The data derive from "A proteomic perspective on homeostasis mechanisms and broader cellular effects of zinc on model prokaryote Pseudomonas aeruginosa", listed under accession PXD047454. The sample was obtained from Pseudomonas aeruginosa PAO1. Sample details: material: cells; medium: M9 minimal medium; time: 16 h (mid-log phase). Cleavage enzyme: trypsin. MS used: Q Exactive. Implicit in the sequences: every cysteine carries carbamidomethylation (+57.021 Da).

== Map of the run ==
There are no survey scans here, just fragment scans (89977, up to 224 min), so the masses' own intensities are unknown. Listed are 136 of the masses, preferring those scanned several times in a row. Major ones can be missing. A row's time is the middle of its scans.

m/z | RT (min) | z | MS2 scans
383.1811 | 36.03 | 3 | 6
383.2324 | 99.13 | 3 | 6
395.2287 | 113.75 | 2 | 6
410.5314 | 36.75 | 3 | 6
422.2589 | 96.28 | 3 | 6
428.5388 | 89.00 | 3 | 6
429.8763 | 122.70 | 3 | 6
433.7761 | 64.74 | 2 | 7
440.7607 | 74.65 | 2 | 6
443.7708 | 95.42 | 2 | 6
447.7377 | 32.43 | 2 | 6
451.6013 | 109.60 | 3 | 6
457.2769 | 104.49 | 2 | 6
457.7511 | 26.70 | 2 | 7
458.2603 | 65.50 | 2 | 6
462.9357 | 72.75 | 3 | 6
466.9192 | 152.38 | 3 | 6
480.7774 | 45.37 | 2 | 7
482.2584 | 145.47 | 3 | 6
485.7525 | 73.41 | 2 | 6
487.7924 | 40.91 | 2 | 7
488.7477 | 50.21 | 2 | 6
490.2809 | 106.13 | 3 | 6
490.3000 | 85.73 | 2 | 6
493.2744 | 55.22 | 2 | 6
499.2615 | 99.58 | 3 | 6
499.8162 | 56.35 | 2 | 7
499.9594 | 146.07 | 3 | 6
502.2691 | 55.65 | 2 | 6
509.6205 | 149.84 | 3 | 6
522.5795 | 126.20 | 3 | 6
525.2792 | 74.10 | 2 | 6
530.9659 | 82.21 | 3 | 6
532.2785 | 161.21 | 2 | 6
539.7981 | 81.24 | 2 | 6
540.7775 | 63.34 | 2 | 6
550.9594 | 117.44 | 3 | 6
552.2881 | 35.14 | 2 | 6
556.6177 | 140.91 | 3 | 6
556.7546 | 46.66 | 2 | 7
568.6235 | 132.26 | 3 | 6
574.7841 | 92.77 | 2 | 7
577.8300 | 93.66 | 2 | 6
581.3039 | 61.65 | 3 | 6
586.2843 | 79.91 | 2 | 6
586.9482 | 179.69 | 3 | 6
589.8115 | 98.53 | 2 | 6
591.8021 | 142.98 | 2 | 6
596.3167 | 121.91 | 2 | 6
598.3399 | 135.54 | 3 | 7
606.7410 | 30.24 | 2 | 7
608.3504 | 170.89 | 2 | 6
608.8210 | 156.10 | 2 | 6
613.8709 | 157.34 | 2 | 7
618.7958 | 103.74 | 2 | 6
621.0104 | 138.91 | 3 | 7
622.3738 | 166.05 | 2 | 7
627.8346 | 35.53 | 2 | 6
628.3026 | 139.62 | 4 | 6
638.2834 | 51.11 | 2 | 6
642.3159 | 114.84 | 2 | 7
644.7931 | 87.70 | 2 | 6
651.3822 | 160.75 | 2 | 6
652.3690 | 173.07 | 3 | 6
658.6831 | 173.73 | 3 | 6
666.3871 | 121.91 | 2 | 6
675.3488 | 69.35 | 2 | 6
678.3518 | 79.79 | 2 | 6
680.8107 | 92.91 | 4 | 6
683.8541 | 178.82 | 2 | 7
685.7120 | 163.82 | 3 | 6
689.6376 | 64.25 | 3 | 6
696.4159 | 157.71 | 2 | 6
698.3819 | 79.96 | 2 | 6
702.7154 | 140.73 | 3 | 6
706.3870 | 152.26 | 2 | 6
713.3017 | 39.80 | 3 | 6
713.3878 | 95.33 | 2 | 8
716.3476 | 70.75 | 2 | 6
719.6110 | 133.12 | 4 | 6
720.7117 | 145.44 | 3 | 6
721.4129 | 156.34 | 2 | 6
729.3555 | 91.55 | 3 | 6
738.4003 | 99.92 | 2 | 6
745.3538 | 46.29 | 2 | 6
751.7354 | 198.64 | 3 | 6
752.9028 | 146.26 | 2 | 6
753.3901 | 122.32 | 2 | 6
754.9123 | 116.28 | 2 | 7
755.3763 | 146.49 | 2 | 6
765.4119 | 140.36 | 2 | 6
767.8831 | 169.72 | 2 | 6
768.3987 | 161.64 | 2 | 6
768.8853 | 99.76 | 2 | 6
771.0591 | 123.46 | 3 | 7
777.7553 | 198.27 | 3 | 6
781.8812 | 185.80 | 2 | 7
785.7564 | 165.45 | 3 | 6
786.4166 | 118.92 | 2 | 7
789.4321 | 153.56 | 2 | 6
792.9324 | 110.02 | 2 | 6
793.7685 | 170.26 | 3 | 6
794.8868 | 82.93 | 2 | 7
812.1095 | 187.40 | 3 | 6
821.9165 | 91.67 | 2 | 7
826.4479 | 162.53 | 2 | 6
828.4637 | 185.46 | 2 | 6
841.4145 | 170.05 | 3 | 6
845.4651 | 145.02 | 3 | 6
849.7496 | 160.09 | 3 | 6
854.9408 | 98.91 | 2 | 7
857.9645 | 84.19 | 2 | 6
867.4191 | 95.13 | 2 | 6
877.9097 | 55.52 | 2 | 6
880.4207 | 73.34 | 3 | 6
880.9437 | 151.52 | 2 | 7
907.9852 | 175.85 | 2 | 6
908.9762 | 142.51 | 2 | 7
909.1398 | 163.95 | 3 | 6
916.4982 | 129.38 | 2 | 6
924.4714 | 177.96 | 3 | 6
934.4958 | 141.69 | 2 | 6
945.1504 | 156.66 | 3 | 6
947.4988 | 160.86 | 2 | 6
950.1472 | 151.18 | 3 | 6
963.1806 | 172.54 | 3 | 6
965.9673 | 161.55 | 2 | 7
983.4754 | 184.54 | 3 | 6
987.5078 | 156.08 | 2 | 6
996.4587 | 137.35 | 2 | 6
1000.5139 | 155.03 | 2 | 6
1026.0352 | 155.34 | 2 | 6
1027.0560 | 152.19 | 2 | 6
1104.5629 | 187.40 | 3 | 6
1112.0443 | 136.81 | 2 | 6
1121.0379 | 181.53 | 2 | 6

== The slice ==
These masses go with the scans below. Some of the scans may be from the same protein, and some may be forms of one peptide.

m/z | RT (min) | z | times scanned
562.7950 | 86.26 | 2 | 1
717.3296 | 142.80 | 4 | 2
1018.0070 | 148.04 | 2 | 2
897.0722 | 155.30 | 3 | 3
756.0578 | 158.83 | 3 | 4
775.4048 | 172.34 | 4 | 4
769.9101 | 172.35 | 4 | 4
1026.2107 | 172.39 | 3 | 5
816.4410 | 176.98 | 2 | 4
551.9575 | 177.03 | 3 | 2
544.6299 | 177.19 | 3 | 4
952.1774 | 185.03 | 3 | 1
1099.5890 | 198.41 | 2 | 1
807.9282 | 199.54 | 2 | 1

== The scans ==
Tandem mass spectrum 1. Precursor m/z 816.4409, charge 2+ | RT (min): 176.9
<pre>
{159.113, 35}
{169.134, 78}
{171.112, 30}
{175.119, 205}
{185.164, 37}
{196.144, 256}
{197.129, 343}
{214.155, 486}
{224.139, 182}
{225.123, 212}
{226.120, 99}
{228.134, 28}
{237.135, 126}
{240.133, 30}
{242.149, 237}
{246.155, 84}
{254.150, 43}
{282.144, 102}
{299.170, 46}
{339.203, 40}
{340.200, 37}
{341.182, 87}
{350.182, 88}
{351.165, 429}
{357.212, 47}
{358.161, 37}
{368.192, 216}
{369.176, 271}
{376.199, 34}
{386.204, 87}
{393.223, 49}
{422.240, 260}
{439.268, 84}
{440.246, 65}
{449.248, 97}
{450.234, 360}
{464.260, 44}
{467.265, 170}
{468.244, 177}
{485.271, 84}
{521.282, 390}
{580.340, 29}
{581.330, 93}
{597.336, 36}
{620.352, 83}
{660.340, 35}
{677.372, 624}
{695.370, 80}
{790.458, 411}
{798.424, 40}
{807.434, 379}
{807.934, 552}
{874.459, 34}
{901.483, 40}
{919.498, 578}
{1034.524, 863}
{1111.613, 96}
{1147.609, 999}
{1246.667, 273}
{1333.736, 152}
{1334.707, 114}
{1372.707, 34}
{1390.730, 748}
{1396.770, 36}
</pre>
Candidates, best first:
1. QLGSVIDELGVGAFAR [very high, 99%]
Protein: Triosephosphate isomerase (tpiA, Q9HV51)
What each peak is: 171.112 is int. LG | 175.119 is y1 | 214.155 is a2 | 224.139 is b2-H2O | 225.123 is b2-NH3 | 228.134 is int. VGA | 242.149 is b2 | 246.155 is y2 | 282.144 is b3-NH3 | 299.170 is b3 | 357.212 is int. LGSV | 358.161 is int. IDE | 368.192 is b4-H2O | 369.176 is b4-NH3 | 376.199 is y3-NH3 | 386.204 is b4 | 393.223 is y3 | 464.260 is y4 | 467.265 is b5-H2O | 468.244 is b5-NH3 | 485.271 is b5 | 521.282 is y5 | 580.340 is b6-H2O | 581.330 is b6-NH3 | 620.352 is y6 | 660.340 is y7-NH3 | 677.372 is y7 | 695.370 is b7-H2O | 790.458 is y8 | 807.434 is prec-H2O²⁺ | 807.934 is prec-NH3²⁺ | 901.483 is y9-H2O | 919.498 is y9 | 1034.524 is y10 | 1147.609 is y11 | 1246.667 is y12 | 1372.707 is y14-H2O | 1390.730 is y14

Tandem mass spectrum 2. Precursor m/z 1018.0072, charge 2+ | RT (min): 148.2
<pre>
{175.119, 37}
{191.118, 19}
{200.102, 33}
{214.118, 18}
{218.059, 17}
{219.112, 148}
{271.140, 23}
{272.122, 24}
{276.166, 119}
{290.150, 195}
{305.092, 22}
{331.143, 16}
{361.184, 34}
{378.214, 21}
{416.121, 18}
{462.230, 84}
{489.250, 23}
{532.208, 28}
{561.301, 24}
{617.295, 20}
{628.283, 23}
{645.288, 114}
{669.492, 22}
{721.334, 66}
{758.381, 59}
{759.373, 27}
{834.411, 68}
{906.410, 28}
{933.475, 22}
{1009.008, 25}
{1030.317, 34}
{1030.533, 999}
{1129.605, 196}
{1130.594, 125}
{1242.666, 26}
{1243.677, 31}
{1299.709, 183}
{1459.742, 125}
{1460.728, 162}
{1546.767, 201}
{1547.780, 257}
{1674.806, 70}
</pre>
Candidates, best first:
1. FAAAQSCGLVPVLCVGETR [very high, 99%]
Protein: Triosephosphate isomerase (tpiA, Q9HV51)
What each peak is: 175.119 is y1 | 191.118 is a2 | 200.102 is int. AQ | 214.118 is int. AAA | 218.059 is int. CG | 219.112 is b2 | 271.140 is int. AAQ | 276.166 is y2 | 290.150 is b3 | 305.092 is int. SCG | 331.143 is int. CGL | 361.184 is b4 | 462.230 is y4 | 489.250 is b5 | 561.301 is y5 | 721.334 is y6 | 834.411 is y7 | 906.410 is b9 | 933.475 is y8 | 1009.008 is prec-H2O²⁺ | 1030.533 is y9 | 1129.605 is y10 | 1299.709 is y12 | 1459.742 is y13 | 1546.767 is y14 | 1547.780 is y14 13C | 1674.806 is y15

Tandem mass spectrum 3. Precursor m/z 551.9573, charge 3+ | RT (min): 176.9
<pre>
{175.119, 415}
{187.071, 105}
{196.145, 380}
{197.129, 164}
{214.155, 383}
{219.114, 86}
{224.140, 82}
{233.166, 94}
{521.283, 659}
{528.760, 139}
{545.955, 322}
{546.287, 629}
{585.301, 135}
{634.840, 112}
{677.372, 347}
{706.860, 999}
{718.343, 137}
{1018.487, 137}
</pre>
Candidates, best first:
1. QLGSVIDELGVGAFAR with a sodium ion in place of a proton (+21.982 Da); the site is not settled [low, 40%]
Protein: Triosephosphate isomerase (tpiA, Q9HV51), if the peptide is right
What each peak is: 175.119 is y1 | 214.155 is a2 | 219.114 is int. AF | 224.140 is b2-H2O | 521.283 is y5 | 528.760 is y10²⁺ | 545.955 is prec-H2O³⁺ | 546.287 is prec-NH3³⁺ | 585.301 is y11²⁺ | 634.840 is y12²⁺ | 677.372 is y7 | 706.860 is y14²⁺ | 718.343 is b7-NH3

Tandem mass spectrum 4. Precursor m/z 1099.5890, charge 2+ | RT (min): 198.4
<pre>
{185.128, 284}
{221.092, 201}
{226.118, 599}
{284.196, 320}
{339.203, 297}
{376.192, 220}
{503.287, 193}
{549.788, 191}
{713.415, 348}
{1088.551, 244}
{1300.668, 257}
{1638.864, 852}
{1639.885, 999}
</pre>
Candidates, best first:
1. ALVFEPQLVLMDEPLGALDK [high, 90%]
Protein: Spermidine/putrescine import ATP-binding protein PotA (potA, Q9I5T5)
What each peak is: 185.128 is b2 | 226.118 is int. PQ | 284.196 is b3 | 339.203 is int. PQL | 503.287 is y5 | 713.415 is y7 | 1088.551 is y10 | 1300.668 is y12 | 1638.864 is y15

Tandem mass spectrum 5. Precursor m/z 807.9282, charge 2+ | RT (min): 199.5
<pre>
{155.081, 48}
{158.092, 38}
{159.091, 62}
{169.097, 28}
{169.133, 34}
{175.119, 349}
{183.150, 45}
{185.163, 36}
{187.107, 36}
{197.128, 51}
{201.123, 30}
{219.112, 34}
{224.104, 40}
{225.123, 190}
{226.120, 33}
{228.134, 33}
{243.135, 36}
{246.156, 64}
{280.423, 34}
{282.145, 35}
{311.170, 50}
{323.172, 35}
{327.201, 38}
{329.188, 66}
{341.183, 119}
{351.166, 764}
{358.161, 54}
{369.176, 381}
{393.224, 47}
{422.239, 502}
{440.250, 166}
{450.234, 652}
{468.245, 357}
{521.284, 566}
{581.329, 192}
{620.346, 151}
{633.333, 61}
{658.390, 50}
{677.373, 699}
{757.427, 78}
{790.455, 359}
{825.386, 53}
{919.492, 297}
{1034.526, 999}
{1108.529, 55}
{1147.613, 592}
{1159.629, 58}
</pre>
Against scan 1, this peptide measures about 17.03 Da lighter. Recurring here: scan 1's y3, y5, y6, y7, y8, y9, y10 and y11. Shifted by that mass: that scan's b2 to 225.123, b3 to 282.145, b4 to 369.176, b5 to 468.245.
Candidates, best first:
1. [Gln->pyro-Glu]-QLGSVIDELGVGAFAR [very high, 99%]
Protein: Triosephosphate isomerase (tpiA, Q9HV51)
What each peak is: 158.092 is y1-NH3 | 169.097 is int. SV-H2O | 175.119 is y1 | 187.107 is int. SV | 197.128 is a2 | 219.112 is int. AF | 225.123 is b2 | 228.134 is int. VGA | 243.135 is int. EL | 246.156 is y2 | 282.145 is b3 | 327.201 is int. LGVG | 341.183 is a4 | 351.166 is b4-H2O | 358.161 is int. IDE | 369.176 is b4 | 393.224 is y3 | 440.250 is a5 | 450.234 is b5-H2O | 468.245 is b5 | 521.284 is y5 | 581.329 is b6 | 620.346 is y6 | 677.373 is y7 | 790.455 is y8 | 919.492 is y9 | 1034.526 is y10 | 1147.613 is y11

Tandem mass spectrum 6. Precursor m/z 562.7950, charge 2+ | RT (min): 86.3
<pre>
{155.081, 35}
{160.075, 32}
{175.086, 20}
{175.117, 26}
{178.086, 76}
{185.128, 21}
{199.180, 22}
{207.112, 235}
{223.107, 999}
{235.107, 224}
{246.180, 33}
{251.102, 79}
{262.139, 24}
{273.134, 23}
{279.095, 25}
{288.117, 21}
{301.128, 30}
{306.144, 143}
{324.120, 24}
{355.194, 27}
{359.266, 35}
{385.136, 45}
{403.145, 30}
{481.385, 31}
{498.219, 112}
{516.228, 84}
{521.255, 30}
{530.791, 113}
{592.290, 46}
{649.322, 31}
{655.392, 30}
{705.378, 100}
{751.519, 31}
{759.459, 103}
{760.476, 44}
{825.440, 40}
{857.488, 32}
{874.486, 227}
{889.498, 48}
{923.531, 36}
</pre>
Candidates, best first:
1. SYDGETLIVK [high, 90%]
Protein: Spermidine/putrescine import ATP-binding protein PotA (potA, Q9I5T5)
What each peak is: 223.107 is a2 | 246.180 is y2 | 251.102 is b2 | 279.095 is int. YD | 288.117 is int. GET | 359.266 is y3 | 403.145 is int. DGET | 759.459 is y7 | 874.486 is y8
Likely interfering peptide: AYALLATSADK, 2+, precursor 562.30. Ions: 235.107 is b2 | 262.139 is y2 | 306.144 is b3 | 521.255 is y5 | 592.290 is y6 | 705.378 is y7 | 889.498 is y9

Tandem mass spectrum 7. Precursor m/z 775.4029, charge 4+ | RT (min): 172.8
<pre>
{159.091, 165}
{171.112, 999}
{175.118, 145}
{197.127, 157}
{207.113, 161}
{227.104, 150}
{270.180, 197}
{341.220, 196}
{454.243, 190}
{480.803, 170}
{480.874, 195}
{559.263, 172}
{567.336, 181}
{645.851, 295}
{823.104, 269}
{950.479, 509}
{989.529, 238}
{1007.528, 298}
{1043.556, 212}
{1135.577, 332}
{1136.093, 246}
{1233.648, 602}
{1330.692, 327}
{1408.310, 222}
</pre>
Candidates, best first:
1. AVVAYEPVWAIGTGLTASPAQAQEVHAAIR + a sodium ion in place of a proton (+21.982 Da) (site open) [low, 40%]
Protein: Triosephosphate isomerase (tpiA, Q9HV51), if the peptide is right
What each peak is: 159.091 is Imm-W | 171.112 is b2 | 175.118 is y1 | 197.127 is int. PV | 270.180 is b3 | 341.220 is b4 | 454.243 is int. PVWA | 567.336 is y5 | 950.479 is y19²⁺ | 1135.577 is y22²⁺ | 1233.648 is y24²⁺

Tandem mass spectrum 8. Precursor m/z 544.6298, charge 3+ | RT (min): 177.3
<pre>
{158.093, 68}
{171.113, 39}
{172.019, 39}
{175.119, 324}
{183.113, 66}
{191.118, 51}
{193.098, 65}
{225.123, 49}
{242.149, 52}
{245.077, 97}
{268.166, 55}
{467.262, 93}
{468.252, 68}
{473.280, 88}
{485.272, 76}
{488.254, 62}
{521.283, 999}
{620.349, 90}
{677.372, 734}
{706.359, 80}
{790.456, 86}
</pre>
The same neutral mass as scan 1, in a different charge state and at about the same time. The peaks in common include scan 1's b2, b5, y1, y5, y6, y7 and y8.
Candidates, best first:
1. QLGSVIDELGVGAFAR [high, 90%]
Protein: Triosephosphate isomerase (tpiA, Q9HV51)
What each peak is: 158.093 is y1-NH3 | 171.113 is int. LG | 175.119 is y1 | 225.123 is b2-NH3 | 242.149 is b2 | 245.077 is int. DE | 467.262 is b5-H2O | 485.272 is b5 | 521.283 is y5 | 620.349 is y6 | 677.372 is y7 | 790.456 is y8

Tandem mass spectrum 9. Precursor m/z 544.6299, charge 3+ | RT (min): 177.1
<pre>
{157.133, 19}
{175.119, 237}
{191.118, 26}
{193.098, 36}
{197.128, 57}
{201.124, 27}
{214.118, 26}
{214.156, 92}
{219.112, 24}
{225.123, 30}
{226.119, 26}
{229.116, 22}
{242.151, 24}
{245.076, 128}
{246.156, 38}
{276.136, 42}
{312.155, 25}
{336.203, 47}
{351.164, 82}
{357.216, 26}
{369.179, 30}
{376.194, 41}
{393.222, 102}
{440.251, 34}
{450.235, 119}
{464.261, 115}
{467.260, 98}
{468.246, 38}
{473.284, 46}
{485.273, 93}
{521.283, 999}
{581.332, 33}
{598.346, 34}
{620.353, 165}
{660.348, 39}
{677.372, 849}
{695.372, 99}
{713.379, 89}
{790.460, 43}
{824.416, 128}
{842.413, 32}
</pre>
The same precursor as scan 8 and at about the same time. Shared peaks include scan 8's b2, b5, y1, y5, y6, y7 and y8.
Candidates, best first:
1. QLGSVIDELGVGAFAR [very high, 99%]
Protein: Triosephosphate isomerase (tpiA, Q9HV51)
What each peak is: 175.119 is y1 | 191.118 is int. AF-CO | 201.124 is int. ID-CO | 214.118 is int. GVG | 214.156 is a2 | 219.112 is int. AF | 225.123 is b2-NH3 | 229.116 is int. ID | 242.151 is b2 | 245.076 is int. DE | 246.156 is y2 | 276.136 is int. GAF | 357.216 is int. LGSV | 369.179 is b4-NH3 | 376.194 is y3-NH3 | 393.222 is y3 | 464.261 is y4 | 467.260 is b5-H2O | 468.246 is b5-NH3 | 485.273 is b5 | 521.283 is y5 | 581.332 is b6-NH3 | 598.346 is b6 | 620.353 is y6 | 660.348 is y7-NH3 | 677.372 is y7 | 695.372 is b7-H2O | 713.379 is b7 | 790.460 is y8 | 824.416 is b8-H2O | 842.413 is b8

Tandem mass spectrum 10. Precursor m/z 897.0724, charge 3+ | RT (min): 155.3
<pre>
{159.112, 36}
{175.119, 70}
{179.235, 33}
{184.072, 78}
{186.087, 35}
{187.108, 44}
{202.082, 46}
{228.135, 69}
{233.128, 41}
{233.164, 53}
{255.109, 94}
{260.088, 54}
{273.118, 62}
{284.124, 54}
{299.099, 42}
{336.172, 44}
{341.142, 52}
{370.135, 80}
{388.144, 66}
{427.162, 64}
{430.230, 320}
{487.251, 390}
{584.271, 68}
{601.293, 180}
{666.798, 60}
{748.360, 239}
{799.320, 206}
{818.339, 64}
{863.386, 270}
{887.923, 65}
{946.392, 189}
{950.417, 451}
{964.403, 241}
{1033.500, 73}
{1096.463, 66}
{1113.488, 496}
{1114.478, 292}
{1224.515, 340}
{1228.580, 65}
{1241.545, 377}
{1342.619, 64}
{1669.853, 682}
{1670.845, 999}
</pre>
Candidates, best first: no reliable match

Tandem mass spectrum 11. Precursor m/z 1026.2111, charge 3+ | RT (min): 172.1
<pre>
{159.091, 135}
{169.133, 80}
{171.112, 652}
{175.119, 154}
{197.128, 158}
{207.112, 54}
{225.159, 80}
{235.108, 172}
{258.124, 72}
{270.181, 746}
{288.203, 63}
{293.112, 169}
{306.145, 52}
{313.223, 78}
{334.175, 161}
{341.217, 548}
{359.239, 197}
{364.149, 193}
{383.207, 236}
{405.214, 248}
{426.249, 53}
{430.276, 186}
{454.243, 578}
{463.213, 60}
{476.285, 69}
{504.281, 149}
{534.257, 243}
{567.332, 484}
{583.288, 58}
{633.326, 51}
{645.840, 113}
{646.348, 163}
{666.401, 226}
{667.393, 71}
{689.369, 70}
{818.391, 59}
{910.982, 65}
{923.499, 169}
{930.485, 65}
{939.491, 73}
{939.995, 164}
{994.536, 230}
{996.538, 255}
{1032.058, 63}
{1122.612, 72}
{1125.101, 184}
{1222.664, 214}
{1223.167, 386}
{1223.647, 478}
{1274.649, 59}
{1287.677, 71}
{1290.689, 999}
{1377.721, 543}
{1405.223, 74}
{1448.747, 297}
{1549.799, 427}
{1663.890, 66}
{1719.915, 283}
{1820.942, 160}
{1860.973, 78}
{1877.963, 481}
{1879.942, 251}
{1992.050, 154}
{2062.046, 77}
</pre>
Candidates, best first:
1. AVVAYEPVWAIGTGLTASPAQAQEVHAAIR [very high, 99%]
Protein: Triosephosphate isomerase (tpiA, Q9HV51)
What each peak is: 159.091 is Imm-W | 169.133 is int. PV-CO | 171.112 is b2 | 175.119 is y1 | 197.128 is int. PV | 207.112 is int. AY-CO | 235.108 is int. AY | 258.124 is int. WA | 270.181 is b3 | 288.203 is y2 | 293.112 is int. YE | 313.223 is a4 | 334.175 is int. VAY | 341.217 is b4 | 359.239 is y3 | 364.149 is int. AYE | 383.207 is int. PVW | 430.276 is y4 | 454.243 is int. PVWA | 476.285 is a5 | 504.281 is b5 | 567.332 is y5 | 633.326 is b6 | 645.840 is y12²⁺ | 646.348 is y12²⁺ 13C | 666.401 is y6 | 689.369 is y13²⁺ | 910.982 is y18²⁺ | 923.499 is y8 | 930.485 is y19-H2O²⁺ | 939.491 is y19²⁺ | 939.995 is y19²⁺ 13C | 994.536 is y9 | 1122.612 is y10 | 1222.664 is y24²⁺ | 1223.167 is y24²⁺ 13C | 1290.689 is y12 | 1377.721 is y13 | 1448.747 is y14 | 1549.799 is y15 | 1719.915 is y17 | 1820.942 is y18 | 1860.973 is y19-NH3 | 1877.963 is y19

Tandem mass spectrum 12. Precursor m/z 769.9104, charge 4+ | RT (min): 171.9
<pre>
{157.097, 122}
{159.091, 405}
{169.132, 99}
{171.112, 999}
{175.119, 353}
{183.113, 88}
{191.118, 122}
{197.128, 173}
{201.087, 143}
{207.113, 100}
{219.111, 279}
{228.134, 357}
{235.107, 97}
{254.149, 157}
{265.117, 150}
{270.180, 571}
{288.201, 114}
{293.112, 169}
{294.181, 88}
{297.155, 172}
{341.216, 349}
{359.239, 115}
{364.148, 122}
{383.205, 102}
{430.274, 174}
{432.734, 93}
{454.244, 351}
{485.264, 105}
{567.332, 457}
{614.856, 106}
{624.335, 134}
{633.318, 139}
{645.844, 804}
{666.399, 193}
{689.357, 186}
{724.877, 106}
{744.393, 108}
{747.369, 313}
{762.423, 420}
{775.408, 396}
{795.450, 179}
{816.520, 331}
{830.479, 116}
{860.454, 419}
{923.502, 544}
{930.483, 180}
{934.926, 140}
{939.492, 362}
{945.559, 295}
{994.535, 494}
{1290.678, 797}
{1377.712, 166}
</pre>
The same neutral mass as scan 11, at another charge and at about the same time. The peaks in common include that scan's y6, y8, y9, y12, y12²⁺, y13, y13²⁺ and y19²⁺.
Candidates, best first:
1. AVVAYEPVWAIGTGLTASPAQAQEVHAAIR [very high, 99%]
Protein: Triosephosphate isomerase (tpiA, Q9HV51)
What each peak is: 159.091 is Imm-W | 169.132 is int. PV-CO | 171.112 is b2 | 175.119 is y1 | 197.128 is int. PV | 207.113 is int. AY-CO | 235.107 is int. AY | 265.117 is int. YE-CO | 270.180 is b3 | 288.201 is y2 | 293.112 is int. YE | 297.155 is int. PAQ | 341.216 is b4 | 359.239 is y3 | 364.148 is int. AYE | 383.205 is int. PVW | 430.274 is y4 | 454.244 is int. PVWA | 567.332 is y5 | 633.318 is b6 | 645.844 is y12²⁺ | 666.399 is y6 | 689.357 is y13²⁺ | 724.877 is y14²⁺ | 775.408 is y15²⁺ | 795.450 is y7 | 860.454 is y17²⁺ | 923.502 is y8 | 930.483 is y19-H2O²⁺ | 939.492 is y19²⁺ | 994.535 is y9 | 1290.678 is y12 | 1377.712 is y13

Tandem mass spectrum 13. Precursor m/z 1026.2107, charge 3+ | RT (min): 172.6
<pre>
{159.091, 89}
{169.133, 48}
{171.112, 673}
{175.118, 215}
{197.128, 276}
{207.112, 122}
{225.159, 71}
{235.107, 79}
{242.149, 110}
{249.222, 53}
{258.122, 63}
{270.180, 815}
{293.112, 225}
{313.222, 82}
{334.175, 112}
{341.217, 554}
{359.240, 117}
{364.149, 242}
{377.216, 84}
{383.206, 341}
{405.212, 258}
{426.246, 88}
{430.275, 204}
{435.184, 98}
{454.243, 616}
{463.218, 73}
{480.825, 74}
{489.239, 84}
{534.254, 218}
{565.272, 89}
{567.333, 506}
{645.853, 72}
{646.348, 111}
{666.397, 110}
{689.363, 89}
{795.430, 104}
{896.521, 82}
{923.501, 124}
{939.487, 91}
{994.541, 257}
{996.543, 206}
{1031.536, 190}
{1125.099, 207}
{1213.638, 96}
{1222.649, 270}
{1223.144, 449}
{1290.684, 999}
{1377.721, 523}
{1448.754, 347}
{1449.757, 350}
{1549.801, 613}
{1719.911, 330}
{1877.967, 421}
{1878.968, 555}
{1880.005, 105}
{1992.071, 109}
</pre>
The same precursor as scan 11. Recurring here: scan 11's y13, y13²⁺, y14, y15, y17, y19, y19²⁺ and y24²⁺.
Candidates, best first:
1. AVVAYEPVWAIGTGLTASPAQAQEVHAAIR [very high, 99%]
Protein: Triosephosphate isomerase (tpiA, Q9HV51)
What each peak is: 159.091 is Imm-W | 169.133 is int. PV-CO | 171.112 is b2 | 175.118 is y1 | 197.128 is int. PV | 207.112 is int. AY-CO | 235.107 is int. AY | 242.149 is int. AIG | 258.122 is int. WA | 270.180 is b3 | 293.112 is int. YE | 313.222 is a4 | 334.175 is int. VAY | 341.217 is b4 | 359.240 is y3 | 364.149 is int. AYE | 383.206 is int. PVW | 430.275 is y4 | 454.243 is int. PVWA | 463.218 is int. VAYE | 567.333 is y5 | 645.853 is y12²⁺ | 666.397 is y6 | 689.363 is y13²⁺ | 923.501 is y8 | 939.487 is y19²⁺ | 994.541 is y9 | 1213.638 is y24-H2O²⁺ | 1222.649 is y24²⁺ | 1223.144 is y24²⁺ 13C | 1290.684 is y12 | 1377.721 is y13 | 1448.754 is y14 | 1449.757 is y14 13C | 1549.801 is y15 | 1719.911 is y17 | 1877.967 is y19 | 1878.968 is y19 13C

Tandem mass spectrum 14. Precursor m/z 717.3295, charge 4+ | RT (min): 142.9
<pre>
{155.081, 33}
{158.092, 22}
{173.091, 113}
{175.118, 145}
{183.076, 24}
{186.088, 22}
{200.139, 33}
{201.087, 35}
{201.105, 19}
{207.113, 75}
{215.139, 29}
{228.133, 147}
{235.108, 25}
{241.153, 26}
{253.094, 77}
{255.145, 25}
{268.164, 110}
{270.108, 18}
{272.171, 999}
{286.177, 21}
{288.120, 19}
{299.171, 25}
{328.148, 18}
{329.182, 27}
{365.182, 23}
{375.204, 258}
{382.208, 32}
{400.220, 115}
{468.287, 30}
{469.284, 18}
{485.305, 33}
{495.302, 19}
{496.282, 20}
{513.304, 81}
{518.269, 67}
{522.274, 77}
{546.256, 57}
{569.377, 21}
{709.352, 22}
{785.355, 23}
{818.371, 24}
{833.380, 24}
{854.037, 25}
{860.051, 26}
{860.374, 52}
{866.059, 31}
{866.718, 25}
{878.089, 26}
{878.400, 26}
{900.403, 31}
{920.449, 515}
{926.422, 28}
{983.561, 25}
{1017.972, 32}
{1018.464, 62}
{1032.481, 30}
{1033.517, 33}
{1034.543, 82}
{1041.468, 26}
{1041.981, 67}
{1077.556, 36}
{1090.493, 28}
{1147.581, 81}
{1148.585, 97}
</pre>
Candidates, best first: unassigned
Several fragments fit a peptide of similar m/z: ATLNLPETAFPMK, 2+, precursor 716.88. Ions: 173.091 is b2 | 286.177 is b3 | 375.204 is y3 | 400.220 is b4 | 513.304 is b5 | 522.274 is y4 | 920.449 is y8 | 1147.581 is y10

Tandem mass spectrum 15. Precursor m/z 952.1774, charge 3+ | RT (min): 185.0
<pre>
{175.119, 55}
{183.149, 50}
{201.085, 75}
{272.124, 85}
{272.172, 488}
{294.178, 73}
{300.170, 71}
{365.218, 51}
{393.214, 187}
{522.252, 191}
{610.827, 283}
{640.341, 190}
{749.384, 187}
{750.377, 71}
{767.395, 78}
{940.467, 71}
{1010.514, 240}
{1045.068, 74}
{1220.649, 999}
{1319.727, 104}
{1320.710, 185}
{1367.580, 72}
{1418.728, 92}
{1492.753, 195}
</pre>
Candidates, best first:
1. QPIAELDPTLSVGDVVPLGWQVEHVR [low, 60%]
Protein: Spermidine/putrescine import ATP-binding protein PotA (potA, Q9I5T5), if the peptide is right
What each peak is: 175.119 is y1 | 201.085 is int. AE | 272.124 is int. VGD | 393.214 is b4-NH3 | 522.252 is b5-NH3 | 610.827 is y10²⁺ | 749.384 is b7-H2O | 750.377 is b7-NH3 | 767.395 is b7 | 1010.514 is y8 | 1220.649 is y10 | 1319.727 is y11 | 1418.728 is b14-H2O

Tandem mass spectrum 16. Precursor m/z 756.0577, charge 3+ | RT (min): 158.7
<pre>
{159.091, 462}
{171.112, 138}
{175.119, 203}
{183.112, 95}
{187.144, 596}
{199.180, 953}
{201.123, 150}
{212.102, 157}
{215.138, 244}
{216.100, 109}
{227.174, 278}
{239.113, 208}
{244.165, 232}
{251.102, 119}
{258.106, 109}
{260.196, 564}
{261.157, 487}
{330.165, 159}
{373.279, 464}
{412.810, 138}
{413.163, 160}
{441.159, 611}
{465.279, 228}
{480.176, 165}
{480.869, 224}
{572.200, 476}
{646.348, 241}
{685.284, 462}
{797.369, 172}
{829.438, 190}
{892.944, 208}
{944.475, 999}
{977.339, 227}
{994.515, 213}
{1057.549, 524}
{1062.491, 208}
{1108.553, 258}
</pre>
Candidates, best first: none found

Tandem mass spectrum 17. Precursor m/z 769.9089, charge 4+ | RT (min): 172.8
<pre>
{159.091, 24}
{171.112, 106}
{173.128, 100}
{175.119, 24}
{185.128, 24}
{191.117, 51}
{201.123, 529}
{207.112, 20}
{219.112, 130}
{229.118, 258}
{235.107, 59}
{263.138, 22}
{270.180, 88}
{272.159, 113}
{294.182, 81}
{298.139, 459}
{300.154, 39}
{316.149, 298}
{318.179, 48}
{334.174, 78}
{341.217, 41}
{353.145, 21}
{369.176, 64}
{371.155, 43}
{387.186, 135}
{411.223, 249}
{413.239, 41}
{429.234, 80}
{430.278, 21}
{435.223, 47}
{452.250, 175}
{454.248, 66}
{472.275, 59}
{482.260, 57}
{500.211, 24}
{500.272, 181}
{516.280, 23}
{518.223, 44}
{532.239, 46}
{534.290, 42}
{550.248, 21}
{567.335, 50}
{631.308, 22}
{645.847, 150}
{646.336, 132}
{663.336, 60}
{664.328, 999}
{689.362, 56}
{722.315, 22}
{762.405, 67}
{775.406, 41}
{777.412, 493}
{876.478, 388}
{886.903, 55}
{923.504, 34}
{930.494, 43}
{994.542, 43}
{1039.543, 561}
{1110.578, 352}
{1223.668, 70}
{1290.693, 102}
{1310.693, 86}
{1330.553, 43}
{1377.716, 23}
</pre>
Same neutral mass as scan 13, in a different charge state and at about the same time. Recurring here: that scan's y4, y5, y8, y9, y12, y12²⁺, y13 and y13²⁺.
Candidates, best first:
1. AVVAYEPVWAIGTGLTASPAQAQEVHAAIR [high, 90%]
Protein: Triosephosphate isomerase (tpiA, Q9HV51)
What each peak is: 159.091 is Imm-W | 171.112 is b2 | 175.119 is y1 | 270.180 is b3 | 341.217 is b4 | 430.278 is y4 | 567.335 is y5 | 645.847 is y12²⁺ | 689.362 is y13²⁺ | 775.406 is y15²⁺ | 923.504 is y8 | 930.494 is y19-H2O²⁺ | 994.542 is y9 | 1290.693 is y12 | 1377.716 is y13
Likely interfering peptide: DISLAYVIPDGTFK, 2+, precursor 769.91. Ions: 229.118 is b2 | 294.182 is y2 | 316.149 is b3 | 429.234 is b4 | 452.250 is y4 | 500.272 is b5 | 663.336 is b6 | 664.328 is y6 | 762.405 is b7 | 777.412 is y7 | 876.478 is y8 | 1039.543 is y9 | 1110.578 is y10 | 1223.668 is y11 | 1310.693 is y12

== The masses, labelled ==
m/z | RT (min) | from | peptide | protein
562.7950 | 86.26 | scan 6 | SYDGETLIVK | potA
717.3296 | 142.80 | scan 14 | no label | -
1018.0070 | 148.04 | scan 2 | FAAAQSCGLVPVLCVGETR | tpiA
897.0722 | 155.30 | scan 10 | no label | -
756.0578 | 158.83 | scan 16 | no label | -
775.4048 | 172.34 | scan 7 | AVVAYEPVWAIGTGLTASPAQAQEVHAAIR plus a sodium ion in place of a proton (+21.982 Da), site not determined (only a guess) | tpiA, if the peptide is right
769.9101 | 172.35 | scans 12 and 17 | AVVAYEPVWAIGTGLTASPAQAQEVHAAIR | tpiA
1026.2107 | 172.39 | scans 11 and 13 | AVVAYEPVWAIGTGLTASPAQAQEVHAAIR | tpiA
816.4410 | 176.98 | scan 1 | QLGSVIDELGVGAFAR | tpiA
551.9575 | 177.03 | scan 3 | QLGSVIDELGVGAFAR plus a sodium ion in place of a proton (+21.982 Da), site not determined (only a guess) | tpiA, if the peptide is right
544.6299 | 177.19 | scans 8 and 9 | QLGSVIDELGVGAFAR | tpiA
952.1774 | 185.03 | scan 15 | QPIAELDPTLSVGDVVPLGWQVEHVR (uncertain) | potA, if the peptide is right
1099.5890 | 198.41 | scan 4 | ALVFEPQLVLMDEPLGALDK | potA
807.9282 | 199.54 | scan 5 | [Gln->pyro-Glu]-QLGSVIDELGVGAFAR | tpiA

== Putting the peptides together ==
- Scans 1, 2, 5, 8, 9, 11, 12, 13 and 17: 3 peptides of Triosephosphate isomerase (tpiA, Q9HV51). These scans cover residues 113-131 and 146-191 of its 251 residues. Scans 3 and 7 may belong here too.
- Scans 4 and 6: 2 peptides of Spermidine/putrescine import ATP-binding protein PotA (potA, Q9I5T5). These scans cover residues 19-28 and 155-174 of its 369 residues. Scan 15 may belong here too.